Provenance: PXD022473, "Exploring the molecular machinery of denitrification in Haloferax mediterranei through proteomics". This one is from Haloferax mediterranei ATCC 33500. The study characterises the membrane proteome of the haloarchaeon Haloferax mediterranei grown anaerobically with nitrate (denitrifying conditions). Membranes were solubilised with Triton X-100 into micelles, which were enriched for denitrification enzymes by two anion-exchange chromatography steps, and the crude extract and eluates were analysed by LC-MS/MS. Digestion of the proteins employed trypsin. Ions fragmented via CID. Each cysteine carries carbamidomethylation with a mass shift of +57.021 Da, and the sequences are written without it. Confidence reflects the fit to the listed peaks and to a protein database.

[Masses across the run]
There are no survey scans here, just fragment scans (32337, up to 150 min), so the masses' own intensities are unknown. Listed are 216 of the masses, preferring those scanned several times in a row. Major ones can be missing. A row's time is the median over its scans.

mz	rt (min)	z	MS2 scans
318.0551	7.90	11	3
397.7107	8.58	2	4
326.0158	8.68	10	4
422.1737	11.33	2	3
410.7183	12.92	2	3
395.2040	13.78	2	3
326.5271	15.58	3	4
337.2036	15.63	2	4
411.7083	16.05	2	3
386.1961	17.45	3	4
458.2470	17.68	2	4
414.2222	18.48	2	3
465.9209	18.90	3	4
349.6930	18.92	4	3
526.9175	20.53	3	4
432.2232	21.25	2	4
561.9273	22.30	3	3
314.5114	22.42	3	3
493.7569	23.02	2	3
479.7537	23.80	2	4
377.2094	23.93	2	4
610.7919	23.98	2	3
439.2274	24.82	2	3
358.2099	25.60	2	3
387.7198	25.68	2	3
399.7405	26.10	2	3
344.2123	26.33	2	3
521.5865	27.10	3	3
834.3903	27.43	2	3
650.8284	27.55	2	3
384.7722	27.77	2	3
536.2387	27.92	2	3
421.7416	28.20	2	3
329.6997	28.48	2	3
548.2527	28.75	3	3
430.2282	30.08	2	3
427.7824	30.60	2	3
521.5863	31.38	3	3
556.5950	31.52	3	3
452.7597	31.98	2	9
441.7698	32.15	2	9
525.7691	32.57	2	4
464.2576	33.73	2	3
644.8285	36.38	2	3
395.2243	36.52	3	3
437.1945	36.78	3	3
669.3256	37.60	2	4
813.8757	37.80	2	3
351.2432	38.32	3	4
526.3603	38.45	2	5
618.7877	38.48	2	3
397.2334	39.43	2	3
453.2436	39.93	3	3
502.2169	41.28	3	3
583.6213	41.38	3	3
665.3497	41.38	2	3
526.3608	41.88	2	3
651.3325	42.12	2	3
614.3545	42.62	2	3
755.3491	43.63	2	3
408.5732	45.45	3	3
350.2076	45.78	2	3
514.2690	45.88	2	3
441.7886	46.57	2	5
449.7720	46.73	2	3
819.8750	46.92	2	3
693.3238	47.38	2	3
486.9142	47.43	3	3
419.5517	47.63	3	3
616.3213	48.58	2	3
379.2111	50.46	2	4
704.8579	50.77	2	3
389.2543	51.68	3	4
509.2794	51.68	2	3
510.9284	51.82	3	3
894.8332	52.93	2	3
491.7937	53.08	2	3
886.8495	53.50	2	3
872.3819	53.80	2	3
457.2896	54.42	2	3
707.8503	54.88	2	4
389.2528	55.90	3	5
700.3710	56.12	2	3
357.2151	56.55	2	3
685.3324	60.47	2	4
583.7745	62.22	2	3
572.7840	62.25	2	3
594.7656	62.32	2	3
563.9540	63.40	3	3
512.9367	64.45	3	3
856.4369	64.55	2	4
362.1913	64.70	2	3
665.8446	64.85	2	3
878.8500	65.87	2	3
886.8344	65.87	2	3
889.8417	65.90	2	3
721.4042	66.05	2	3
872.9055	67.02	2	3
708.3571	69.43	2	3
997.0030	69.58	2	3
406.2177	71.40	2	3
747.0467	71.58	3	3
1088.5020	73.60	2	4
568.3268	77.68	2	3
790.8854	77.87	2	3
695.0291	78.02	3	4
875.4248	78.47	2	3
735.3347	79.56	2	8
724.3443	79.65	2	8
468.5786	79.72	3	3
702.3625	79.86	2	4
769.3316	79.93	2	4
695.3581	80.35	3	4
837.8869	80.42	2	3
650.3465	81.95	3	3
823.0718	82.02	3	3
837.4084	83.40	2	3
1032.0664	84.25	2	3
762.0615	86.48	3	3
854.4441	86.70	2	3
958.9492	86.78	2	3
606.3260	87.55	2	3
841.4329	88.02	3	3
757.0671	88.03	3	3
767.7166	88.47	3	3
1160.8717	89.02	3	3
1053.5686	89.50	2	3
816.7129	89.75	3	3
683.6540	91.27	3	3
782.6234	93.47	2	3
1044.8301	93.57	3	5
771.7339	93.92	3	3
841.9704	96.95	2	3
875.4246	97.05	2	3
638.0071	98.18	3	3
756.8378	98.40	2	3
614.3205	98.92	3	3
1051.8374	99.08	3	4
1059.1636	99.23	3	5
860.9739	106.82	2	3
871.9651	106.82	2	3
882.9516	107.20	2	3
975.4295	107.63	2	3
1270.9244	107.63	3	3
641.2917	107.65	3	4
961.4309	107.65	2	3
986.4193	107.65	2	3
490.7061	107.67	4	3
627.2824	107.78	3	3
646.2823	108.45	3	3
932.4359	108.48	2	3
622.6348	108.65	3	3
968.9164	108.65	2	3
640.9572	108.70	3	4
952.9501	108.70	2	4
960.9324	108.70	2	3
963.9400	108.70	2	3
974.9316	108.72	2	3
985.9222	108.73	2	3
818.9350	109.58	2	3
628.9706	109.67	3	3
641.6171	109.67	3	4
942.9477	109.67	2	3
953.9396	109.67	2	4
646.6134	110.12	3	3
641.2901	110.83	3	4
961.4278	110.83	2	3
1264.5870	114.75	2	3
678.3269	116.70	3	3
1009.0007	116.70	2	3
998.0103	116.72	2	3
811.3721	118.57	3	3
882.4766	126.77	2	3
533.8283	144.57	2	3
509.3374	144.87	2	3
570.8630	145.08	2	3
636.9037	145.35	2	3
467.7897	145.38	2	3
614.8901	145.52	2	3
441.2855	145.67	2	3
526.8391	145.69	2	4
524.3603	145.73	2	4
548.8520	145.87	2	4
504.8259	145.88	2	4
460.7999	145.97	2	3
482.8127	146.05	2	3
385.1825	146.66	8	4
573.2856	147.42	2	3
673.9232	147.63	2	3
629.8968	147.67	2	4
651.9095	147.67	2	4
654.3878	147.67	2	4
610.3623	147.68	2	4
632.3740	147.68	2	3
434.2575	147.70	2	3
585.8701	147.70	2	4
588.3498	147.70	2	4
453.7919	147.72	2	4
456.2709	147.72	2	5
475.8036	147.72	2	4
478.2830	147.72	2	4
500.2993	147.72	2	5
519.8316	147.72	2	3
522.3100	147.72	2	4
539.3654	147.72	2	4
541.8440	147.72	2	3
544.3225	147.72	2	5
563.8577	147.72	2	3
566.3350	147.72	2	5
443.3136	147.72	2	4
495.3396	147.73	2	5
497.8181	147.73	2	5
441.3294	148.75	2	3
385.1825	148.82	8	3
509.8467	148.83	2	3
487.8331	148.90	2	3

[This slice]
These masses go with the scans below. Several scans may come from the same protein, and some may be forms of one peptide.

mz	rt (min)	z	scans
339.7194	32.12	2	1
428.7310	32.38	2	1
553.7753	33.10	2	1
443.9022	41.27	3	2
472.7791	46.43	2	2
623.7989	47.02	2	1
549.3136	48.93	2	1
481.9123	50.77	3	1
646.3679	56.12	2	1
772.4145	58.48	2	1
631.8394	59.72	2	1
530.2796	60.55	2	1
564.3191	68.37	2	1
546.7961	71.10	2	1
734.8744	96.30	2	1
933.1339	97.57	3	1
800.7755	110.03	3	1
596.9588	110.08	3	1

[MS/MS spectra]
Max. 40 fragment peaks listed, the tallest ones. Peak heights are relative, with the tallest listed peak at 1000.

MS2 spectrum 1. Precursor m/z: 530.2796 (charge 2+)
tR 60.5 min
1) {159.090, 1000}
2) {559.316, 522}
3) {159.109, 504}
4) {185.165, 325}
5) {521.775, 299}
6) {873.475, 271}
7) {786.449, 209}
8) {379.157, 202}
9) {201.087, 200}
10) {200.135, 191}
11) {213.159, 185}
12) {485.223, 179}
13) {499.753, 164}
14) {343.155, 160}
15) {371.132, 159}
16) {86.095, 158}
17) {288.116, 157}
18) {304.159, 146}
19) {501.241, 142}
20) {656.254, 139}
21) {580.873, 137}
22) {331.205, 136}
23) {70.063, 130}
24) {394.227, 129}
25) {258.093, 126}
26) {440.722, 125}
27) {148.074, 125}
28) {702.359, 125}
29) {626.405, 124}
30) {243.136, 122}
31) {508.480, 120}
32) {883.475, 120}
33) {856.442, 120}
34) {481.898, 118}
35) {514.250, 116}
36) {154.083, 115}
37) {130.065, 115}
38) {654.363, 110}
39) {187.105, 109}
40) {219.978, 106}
Best hit: WSNLGDVIR
Probability correct: 0.90
Source protein: Serine protein kinase (prkA, I3R8E9)
Peak annotations: y(5)+ 559.316, y(7)+ 786.449, y(8)+ 873.475, b(4)+ 501.241, y(4)-NH3++ 243.136, y(8)-NH3+ 856.442, b(3)-NH3+ 371.132, prec-NH3++ 521.775, L/I immonium 86.095, W immonium 159.090

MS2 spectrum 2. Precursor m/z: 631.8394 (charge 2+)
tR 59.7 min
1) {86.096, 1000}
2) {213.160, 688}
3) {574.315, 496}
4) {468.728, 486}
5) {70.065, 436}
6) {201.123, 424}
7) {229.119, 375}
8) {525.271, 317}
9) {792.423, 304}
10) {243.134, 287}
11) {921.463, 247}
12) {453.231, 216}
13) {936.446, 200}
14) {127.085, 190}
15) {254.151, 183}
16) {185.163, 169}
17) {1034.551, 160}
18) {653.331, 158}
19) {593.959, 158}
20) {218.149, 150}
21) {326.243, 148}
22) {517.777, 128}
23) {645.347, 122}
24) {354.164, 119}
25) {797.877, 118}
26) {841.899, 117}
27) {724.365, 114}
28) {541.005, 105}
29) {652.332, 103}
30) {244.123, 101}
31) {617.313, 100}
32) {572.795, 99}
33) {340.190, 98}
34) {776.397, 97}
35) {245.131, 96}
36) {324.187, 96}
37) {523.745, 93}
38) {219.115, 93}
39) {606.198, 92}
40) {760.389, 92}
Best hit: EVLEFAGAEVAK
Probability correct: 0.90
Source protein: Serine protein kinase (prkA, I3R8E9)
Peak annotations: y(2)+ 218.149, y(6)+ 574.315, y(7)+ 645.347, y(8)+ 792.423, y(9)+ 921.463, y(10)+ 1034.551, y(10)++ 517.777, b(2)+ 229.119, b(3)-H2O+ 324.187, b(4)-H2O+ 453.231, a(2)+ 201.123, VL-CO internal 185.163, VL internal 213.160, LE internal 243.134, L/I immonium 86.096

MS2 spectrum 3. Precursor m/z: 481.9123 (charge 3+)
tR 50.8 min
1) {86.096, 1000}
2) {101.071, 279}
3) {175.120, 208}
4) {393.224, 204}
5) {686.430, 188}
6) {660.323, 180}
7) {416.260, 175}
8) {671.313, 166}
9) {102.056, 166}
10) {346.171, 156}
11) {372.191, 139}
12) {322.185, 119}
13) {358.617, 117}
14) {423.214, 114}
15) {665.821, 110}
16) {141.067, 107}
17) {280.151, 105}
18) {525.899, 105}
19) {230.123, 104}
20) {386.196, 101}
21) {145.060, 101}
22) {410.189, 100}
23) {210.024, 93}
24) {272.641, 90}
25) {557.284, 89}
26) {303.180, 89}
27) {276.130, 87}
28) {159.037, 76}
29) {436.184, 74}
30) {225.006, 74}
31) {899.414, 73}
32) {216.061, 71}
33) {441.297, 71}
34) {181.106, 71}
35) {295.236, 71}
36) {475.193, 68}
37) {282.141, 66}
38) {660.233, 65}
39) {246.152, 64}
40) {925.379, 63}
Best hit: HALAYDIDEIQR
Probability correct: 0.99
Source protein: Serine protein kinase (prkA, I3R8E9)
Peak annotations: y(1)+ 175.120, y(2)+ 303.180, y(3)+ 416.260, y(5)+ 660.323, b(3)+ 322.185, b(4)+ 393.224, b(6)+ 671.313, b(8)+ 899.414, a(2)+ 181.106, L/I immonium 86.096, Q immonium 101.071, E immonium 102.056

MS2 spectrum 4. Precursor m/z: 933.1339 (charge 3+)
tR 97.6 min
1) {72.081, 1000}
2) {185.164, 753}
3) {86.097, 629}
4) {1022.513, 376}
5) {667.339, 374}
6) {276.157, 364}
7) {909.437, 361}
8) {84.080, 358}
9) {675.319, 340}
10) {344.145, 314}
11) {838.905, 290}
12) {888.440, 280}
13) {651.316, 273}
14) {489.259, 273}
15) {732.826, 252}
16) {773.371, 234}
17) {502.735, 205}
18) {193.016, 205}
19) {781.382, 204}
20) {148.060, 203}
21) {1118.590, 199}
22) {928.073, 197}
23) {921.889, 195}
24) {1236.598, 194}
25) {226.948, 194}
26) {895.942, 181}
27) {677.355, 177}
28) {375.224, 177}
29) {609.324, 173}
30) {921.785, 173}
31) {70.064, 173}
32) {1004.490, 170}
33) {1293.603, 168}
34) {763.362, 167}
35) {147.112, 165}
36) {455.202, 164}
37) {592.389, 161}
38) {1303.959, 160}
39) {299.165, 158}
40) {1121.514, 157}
Best hit: LVPEHTLLDDEAVEDVLQEYNVEK
Probability correct: 0.99
Source protein: DNA-directed RNA polymerase subunit Rpo5 (rpoH, I3R1F9)
Peak annotations: y(1)+ 147.112, y(2)+ 276.157, y(3)+ 375.224, y(4)+ 489.259, y(6)+ 781.382, y(7)+ 909.437, y(8)+ 1022.513, y(10)+ 1236.598, y(17)++ 1004.490, b(6)+ 677.355, b(12)++ 667.339, b(15)++ 838.905, b(16)++ 888.440, y(6)-H2O+ 763.362, a(2)+ 185.164, LDD internal 344.145, P immonium 70.064, V immonium 72.081, K-NH3 immonium 84.080, L/I immonium 86.097

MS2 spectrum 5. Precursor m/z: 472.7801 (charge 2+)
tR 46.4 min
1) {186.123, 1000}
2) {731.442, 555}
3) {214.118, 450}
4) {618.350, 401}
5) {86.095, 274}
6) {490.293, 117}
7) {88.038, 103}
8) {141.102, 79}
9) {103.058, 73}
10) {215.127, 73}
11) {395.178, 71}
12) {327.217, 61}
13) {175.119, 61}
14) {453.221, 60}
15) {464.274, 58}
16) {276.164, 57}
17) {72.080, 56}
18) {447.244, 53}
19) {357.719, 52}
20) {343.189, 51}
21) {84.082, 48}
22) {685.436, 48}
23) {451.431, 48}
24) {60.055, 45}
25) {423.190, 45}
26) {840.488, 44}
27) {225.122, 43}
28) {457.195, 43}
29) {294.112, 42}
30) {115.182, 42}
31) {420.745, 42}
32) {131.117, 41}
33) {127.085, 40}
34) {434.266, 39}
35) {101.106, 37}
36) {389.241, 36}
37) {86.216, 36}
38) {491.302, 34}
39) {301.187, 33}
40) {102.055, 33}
Best hit: NVIQTLTR
Probability correct: 0.99
Source protein: Histidine kinase (kinA6, I3R9Y4)
Peak annotations: y(1)+ 175.119, y(2)+ 276.164, y(3)+ 389.241, y(4)+ 490.293, y(5)+ 618.350, y(6)+ 731.442, b(2)+ 214.118, a(2)+ 186.123, prec-NH3++ 464.274, V immonium 72.080, L/I immonium 86.095

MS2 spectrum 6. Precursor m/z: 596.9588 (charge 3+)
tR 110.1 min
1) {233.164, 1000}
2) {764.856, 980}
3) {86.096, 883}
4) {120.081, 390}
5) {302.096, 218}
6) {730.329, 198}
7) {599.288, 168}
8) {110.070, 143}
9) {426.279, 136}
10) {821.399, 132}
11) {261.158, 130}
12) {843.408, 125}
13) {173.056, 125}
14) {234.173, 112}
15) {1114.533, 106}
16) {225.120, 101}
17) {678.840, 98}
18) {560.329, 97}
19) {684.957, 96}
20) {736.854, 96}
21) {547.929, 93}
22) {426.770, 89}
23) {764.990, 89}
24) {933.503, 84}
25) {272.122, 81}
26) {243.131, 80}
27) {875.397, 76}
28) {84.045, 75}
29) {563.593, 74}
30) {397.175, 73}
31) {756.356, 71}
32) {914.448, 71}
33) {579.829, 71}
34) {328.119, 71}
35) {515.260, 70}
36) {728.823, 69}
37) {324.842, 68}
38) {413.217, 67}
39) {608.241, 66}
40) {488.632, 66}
Best hit: FIGDEIAEAIMDATHR
Probability correct: 0.99
Source protein: Serine protein kinase (prkA, I3R8E9)
Peak annotations: y(5)+ 599.288, y(6)+ 730.329, y(7)+ 843.408, y(8)+ 914.448, y(10)+ 1114.533, y(12)++ 678.840, y(14)++ 764.856, y(15)++ 821.399, b(2)+ 261.158, b(8)+ 875.397, y(14)-NH3++ 756.356, a(2)+ 233.164, GD internal 173.056, AEA internal 272.122, GDE internal 302.096, E-H2O immonium 84.045, L/I immonium 86.096, H immonium 110.070, F immonium 120.081

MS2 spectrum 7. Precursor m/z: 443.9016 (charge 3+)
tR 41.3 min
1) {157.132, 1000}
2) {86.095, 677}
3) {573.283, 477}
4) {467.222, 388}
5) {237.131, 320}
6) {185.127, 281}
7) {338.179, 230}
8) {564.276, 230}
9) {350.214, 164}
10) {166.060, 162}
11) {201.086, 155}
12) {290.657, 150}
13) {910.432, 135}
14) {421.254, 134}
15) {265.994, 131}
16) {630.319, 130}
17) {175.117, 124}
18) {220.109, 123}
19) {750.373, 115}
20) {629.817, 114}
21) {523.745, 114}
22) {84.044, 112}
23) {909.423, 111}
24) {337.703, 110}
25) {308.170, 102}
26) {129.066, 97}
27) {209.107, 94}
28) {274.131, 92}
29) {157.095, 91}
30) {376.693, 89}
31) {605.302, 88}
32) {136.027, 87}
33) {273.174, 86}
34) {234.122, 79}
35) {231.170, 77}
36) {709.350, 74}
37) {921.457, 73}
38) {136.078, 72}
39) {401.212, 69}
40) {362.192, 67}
Best hit: AIVHAEELEYR
Probability correct: 0.90
Source protein: Histidine kinase (kinA6, I3R9Y4)
Peak annotations: y(1)+ 175.117, y(2)+ 338.179, y(3)+ 467.222, y(4)++ 290.657, y(5)+ 709.350, y(7)+ 909.423, y(8)++ 523.745, y(9)++ 573.283, y(10)++ 629.817, b(2)+ 185.127, b(4)+ 421.254, b(7)+ 750.373, y(9)-H2O++ 564.276, a(2)+ 157.132, AE internal 201.086, VH internal 237.131, VHA internal 308.170, IVH internal 350.214, E-H2O immonium 84.044, L/I immonium 86.095, Y immonium 136.078, y(10)++ isotope 630.319

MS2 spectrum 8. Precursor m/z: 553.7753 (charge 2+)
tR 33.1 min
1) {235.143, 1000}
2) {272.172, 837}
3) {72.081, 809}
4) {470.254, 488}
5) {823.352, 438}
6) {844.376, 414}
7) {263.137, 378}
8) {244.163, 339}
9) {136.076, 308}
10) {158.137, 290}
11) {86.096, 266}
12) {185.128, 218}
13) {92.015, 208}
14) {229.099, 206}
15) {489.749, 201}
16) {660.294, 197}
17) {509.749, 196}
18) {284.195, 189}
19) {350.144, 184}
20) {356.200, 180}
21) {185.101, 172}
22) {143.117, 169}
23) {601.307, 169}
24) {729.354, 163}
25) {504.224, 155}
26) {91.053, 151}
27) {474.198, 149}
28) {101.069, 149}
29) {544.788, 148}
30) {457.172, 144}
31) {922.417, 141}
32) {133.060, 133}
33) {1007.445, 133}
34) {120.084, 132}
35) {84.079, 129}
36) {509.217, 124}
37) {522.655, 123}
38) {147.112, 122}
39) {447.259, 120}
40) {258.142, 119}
Best hit: LAVYGESDPR
Probability correct: 0.90
Source protein: Serine protein kinase (prkA, I3R8E9)
Peak annotations: y(2)+ 272.172, y(6)+ 660.294, y(7)+ 823.352, y(8)+ 922.417, b(2)+ 185.128, b(3)+ 284.195, b(4)+ 447.259, V immonium 72.081, L/I immonium 86.096, Y immonium 136.076

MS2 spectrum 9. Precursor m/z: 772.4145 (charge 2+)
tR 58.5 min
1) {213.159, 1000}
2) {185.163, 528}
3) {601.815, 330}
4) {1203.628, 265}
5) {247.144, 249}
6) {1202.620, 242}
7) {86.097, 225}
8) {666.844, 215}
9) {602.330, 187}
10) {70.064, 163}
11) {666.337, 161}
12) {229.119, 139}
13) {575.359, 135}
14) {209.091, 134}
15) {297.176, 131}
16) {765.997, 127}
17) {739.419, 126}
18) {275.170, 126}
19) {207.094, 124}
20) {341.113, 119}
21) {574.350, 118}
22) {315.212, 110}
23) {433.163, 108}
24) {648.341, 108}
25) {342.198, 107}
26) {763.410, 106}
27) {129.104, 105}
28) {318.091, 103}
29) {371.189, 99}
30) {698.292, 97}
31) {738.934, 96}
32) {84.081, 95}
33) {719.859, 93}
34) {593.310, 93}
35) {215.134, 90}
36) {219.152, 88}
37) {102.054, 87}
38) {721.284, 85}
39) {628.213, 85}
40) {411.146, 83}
Best hit: IVEPDSDTISLVQK
Probability correct: 0.90
Source protein: Serine protein kinase (prkA, I3R8E9)
Peak annotations: y(2)+ 275.170, y(5)+ 574.350, y(11)+ 1202.620, y(11)++ 601.815, y(12)++ 666.337, b(2)+ 213.159, b(3)+ 342.198, a(2)+ 185.163, prec-H2O++ 763.410, VE internal 229.119, DSD internal 318.091, P immonium 70.064, K-NH3 immonium 84.081, L/I immonium 86.097, E immonium 102.054, y(12)++ isotope 666.844, y(11)+ isotope 1203.628

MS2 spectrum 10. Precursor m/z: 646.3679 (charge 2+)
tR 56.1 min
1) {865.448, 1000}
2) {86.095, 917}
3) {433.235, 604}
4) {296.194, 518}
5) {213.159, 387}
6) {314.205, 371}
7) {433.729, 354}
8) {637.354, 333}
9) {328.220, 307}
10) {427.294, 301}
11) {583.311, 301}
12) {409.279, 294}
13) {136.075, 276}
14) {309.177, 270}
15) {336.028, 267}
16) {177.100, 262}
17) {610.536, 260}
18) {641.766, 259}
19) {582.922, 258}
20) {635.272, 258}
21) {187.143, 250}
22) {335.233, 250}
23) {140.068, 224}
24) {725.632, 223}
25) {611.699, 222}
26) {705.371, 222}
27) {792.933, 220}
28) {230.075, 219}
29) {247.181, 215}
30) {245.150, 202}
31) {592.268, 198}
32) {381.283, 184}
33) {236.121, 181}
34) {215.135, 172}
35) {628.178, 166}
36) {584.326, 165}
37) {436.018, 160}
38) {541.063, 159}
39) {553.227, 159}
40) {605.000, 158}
Best hit: LVTLPANPPVDR
Probability correct: 0.90
Source protein: Potassium transporter TrkA (HFX_2633, I3R7V1)
Peak annotations: y(5)+ 583.311, y(8)+ 865.448, y(8)++ 433.235, b(2)+ 213.159, b(3)+ 314.205, b(4)+ 427.294, b(3)-H2O+ 296.194, b(4)-H2O+ 409.279, prec-H2O++ 637.354, L/I immonium 86.095

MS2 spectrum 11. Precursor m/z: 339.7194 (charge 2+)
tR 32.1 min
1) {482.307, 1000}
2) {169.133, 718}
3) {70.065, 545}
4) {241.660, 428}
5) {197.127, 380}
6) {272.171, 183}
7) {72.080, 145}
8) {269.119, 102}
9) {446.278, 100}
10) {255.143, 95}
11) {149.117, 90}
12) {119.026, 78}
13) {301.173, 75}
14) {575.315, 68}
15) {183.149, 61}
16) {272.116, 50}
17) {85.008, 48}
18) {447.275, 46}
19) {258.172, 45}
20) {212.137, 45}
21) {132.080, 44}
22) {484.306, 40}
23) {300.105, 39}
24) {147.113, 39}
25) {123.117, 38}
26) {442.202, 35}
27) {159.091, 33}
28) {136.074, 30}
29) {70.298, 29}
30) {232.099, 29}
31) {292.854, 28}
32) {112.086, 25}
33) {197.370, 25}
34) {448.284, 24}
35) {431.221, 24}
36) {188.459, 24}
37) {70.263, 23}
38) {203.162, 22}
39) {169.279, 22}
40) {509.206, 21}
Best hit: none found

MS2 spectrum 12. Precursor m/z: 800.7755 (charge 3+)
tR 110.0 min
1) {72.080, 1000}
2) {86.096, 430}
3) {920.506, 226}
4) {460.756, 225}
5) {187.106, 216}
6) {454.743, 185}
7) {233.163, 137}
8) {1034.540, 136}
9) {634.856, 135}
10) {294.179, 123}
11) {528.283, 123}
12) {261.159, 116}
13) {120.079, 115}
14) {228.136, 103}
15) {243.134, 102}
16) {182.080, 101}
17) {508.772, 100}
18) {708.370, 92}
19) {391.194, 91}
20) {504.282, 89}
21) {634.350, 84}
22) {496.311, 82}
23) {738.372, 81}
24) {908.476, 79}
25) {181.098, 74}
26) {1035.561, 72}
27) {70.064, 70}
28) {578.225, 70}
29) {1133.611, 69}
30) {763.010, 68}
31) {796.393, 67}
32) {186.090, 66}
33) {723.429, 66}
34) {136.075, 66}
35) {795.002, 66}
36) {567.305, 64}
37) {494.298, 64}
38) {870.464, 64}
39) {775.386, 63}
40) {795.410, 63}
Best hit: LFPQLAEAQGIVVNPTEVSIFK
Probability correct: 0.90
Source protein: Uncharacterized protein (HFX_6165, I3RAM9)
Peak annotations: y(2)+ 294.179, y(4)+ 494.298, y(8)+ 920.506, y(8)++ 460.756, y(9)+ 1034.540, y(10)+ 1133.611, y(10)++ 567.305, b(2)+ 261.159, b(8)+ 870.464, y(9)-H2O++ 508.772, a(2)+ 233.163, VS internal 187.106, P immonium 70.064, V immonium 72.080, L/I immonium 86.096, F immonium 120.079

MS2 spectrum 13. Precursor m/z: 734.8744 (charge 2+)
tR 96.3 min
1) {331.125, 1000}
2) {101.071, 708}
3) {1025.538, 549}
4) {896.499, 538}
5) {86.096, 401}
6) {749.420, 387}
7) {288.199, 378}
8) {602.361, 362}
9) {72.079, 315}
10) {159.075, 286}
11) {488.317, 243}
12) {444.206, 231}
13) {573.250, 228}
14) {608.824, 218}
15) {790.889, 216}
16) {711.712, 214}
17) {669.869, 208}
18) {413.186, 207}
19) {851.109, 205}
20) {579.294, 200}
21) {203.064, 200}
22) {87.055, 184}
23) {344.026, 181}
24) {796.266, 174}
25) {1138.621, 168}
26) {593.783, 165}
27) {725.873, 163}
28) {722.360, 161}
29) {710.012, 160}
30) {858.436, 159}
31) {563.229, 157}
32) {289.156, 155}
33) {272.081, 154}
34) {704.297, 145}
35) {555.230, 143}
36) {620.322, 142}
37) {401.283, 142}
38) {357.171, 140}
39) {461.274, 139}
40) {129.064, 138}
Best hit: SDQLEFFNSILR
Probability correct: 0.99
Source protein: Histidine kinase (kinA6, I3R9Y4)
Peak annotations: y(2)+ 288.199, y(3)+ 401.283, y(4)+ 488.317, y(5)+ 602.361, y(6)+ 749.420, y(7)+ 896.499, y(8)+ 1025.538, y(9)+ 1138.621, b(2)+ 203.064, b(3)+ 331.125, b(4)+ 444.206, b(5)+ 573.250, prec-H2O++ 725.873, L/I immonium 86.096, N immonium 87.055, Q immonium 101.071

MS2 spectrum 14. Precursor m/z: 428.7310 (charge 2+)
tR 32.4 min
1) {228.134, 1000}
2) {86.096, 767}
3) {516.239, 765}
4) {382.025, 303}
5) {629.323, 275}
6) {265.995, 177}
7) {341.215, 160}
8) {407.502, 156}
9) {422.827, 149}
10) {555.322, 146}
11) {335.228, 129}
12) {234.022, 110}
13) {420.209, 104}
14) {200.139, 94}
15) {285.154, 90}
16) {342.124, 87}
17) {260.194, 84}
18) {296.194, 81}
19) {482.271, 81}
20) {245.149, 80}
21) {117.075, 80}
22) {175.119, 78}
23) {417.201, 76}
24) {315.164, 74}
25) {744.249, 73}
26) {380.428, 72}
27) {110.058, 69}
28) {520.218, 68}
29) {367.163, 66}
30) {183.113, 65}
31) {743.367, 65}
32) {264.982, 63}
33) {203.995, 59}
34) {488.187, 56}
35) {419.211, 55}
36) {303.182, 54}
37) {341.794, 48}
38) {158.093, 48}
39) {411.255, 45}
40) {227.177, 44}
Best hit: LNIPEDR
Probability correct: 0.90
Source protein: Serine protein kinase (prkA, I3R8E9)
Peak annotations: y(1)+ 175.119, y(4)+ 516.239, y(5)+ 629.323, y(5)++ 315.164, y(6)+ 743.367, b(2)+ 228.134, b(3)+ 341.215, y(1)-NH3+ 158.093, a(2)+ 200.139, prec-NH3++ 420.209, L/I immonium 86.096

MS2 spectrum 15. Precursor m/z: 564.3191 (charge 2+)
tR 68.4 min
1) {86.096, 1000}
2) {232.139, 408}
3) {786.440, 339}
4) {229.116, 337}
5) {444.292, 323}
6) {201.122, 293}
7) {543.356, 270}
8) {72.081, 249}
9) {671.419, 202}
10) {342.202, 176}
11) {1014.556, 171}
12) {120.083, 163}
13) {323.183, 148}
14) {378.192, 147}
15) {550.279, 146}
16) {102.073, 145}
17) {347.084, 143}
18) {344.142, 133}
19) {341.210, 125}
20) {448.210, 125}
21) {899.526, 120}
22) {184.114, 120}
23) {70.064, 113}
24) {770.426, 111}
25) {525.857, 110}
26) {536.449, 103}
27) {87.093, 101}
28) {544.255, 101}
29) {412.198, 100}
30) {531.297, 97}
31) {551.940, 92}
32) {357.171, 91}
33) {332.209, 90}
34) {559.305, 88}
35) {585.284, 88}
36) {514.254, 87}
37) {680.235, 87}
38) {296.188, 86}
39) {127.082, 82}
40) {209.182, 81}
Best hit: IDIDQVIVGR
Probability correct: 0.90
Source protein: Serine protein kinase (prkA, I3R8E9)
Peak annotations: y(2)+ 232.139, y(4)+ 444.292, y(5)+ 543.356, y(6)+ 671.419, y(7)+ 786.440, y(8)+ 899.526, y(9)+ 1014.556, b(2)+ 229.116, b(3)+ 342.202, b(5)+ 585.284, a(2)+ 201.122, DID internal 344.142, V immonium 72.081, L/I immonium 86.096

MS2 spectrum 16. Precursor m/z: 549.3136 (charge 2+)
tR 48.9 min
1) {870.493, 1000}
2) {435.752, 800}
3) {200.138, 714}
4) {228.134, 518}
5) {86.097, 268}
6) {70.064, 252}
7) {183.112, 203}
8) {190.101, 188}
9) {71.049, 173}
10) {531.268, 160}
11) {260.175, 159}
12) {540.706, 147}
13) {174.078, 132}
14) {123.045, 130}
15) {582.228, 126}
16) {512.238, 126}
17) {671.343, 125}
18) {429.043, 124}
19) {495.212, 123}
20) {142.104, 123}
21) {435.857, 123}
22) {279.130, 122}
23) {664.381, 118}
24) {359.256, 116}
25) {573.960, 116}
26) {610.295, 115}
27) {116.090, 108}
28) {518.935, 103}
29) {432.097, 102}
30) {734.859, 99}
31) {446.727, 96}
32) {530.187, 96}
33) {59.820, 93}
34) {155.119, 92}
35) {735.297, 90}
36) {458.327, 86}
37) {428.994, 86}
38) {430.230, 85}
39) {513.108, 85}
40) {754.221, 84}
Best hit: NLPEGEVVIK
Probability correct: 0.60
Lower-ranked matches: something else (0.40)
Source protein: Uncharacterized protein (HFX_6165, I3RAM9), if the peptide is right
Peak annotations: y(4)+ 458.327, y(8)+ 870.493, y(8)++ 435.752, b(2)+ 228.134, a(2)+ 200.138, PEGEV internal 512.238, P immonium 70.064, L/I immonium 86.097

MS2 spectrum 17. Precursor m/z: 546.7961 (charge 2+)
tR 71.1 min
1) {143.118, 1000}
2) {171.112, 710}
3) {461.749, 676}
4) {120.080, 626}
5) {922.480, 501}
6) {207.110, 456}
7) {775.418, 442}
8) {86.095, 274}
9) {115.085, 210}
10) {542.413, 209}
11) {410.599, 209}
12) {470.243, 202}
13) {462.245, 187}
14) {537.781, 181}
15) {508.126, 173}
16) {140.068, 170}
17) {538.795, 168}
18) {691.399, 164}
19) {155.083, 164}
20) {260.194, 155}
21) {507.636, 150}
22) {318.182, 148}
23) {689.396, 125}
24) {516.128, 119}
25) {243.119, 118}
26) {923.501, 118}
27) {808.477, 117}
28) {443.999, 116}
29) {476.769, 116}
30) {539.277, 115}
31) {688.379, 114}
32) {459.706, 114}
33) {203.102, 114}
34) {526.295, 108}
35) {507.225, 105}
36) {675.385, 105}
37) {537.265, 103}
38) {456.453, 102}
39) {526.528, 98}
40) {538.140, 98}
Best hit: GIFSGEELLK
Probability correct: 0.85
Lower-ranked matches: something else (0.15)
Source protein: Serine protein kinase (prkA, I3R8E9)
Peak annotations: y(2)+ 260.194, y(6)+ 688.379, y(7)+ 775.418, y(8)+ 922.480, y(8)++ 461.749, b(2)+ 171.112, b(3)+ 318.182, a(2)+ 143.118, prec-H2O++ 537.781, L/I immonium 86.095, F immonium 120.080

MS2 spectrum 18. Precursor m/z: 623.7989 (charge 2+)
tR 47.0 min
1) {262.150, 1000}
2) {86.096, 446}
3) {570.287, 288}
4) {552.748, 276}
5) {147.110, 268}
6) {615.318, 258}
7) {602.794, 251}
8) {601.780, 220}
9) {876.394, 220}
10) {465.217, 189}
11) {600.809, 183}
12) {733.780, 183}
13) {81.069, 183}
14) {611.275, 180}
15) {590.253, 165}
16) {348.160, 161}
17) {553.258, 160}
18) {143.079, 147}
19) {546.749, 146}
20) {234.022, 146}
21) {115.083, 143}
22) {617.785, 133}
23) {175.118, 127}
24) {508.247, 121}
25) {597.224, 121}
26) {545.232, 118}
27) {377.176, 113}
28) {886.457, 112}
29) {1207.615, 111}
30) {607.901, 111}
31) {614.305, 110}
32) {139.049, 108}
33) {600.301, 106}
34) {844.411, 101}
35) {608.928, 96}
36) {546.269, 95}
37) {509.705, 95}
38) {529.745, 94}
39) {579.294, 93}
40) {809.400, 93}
Best hit: (carb)-VDIHQFSDSR
Probability correct: 0.85
Lower-ranked matches: something else (0.15)
Source protein: Histidine kinase (kinA6, I3R9Y4)
Peak annotations: y(1)+ 175.118, y(2)+ 262.150, y(3)+ 377.176, y(5)+ 611.275, y(7)+ 876.394, y(9)++ 552.748, b(1)+ 143.079, b(4)+ 508.247, L/I immonium 86.096

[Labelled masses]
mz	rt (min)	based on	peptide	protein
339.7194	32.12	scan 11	no label	-
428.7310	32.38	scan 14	LNIPEDR	prkA
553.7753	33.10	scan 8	LAVYGESDPR	prkA
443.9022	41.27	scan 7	AIVHAEELEYR	kinA6
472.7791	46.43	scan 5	NVIQTLTR	kinA6
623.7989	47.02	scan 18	(carb)-VDIHQFSDSR	kinA6
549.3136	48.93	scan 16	NLPEGEVVIK (uncertain)	Uncharacterized protein (I3RAM9), if the peptide is right
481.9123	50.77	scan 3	HALAYDIDEIQR	prkA
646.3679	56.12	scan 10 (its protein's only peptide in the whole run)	LVTLPANPPVDR	Potassium transporter TrkA (I3R7V1) (rests on one peptide)
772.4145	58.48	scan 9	IVEPDSDTISLVQK	prkA
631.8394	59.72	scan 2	EVLEFAGAEVAK	prkA
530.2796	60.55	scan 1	WSNLGDVIR	prkA
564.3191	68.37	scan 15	IDIDQVIVGR	prkA
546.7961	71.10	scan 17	GIFSGEELLK	prkA
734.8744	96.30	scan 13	SDQLEFFNSILR	kinA6
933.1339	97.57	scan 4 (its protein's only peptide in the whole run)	LVPEHTLLDDEAVEDVLQEYNVEK	rpoH (rests on one peptide)
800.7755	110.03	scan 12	LFPQLAEAQGIVVNPTEVSIFK	Uncharacterized protein (I3RAM9)
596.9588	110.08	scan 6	FIGDEIAEAIMDATHR	prkA

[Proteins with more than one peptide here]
- Scans 1, 2, 3, 6, 8, 9, 14, 15 and 17: 9 peptides of Serine protein kinase (prkA, I3R8E9). These scans cover residues 152-160, 276-285, 299-308, 334-343, 414-427, 467-482, 535-546, 587-593 and 674-685 of its 690 residues.
- Scans 5, 7, 13 and 18: 4 peptides of Histidine kinase (kinA6, I3R9Y4). These scans cover residues 2-11, 150-172 and 221-228 of its 393 residues.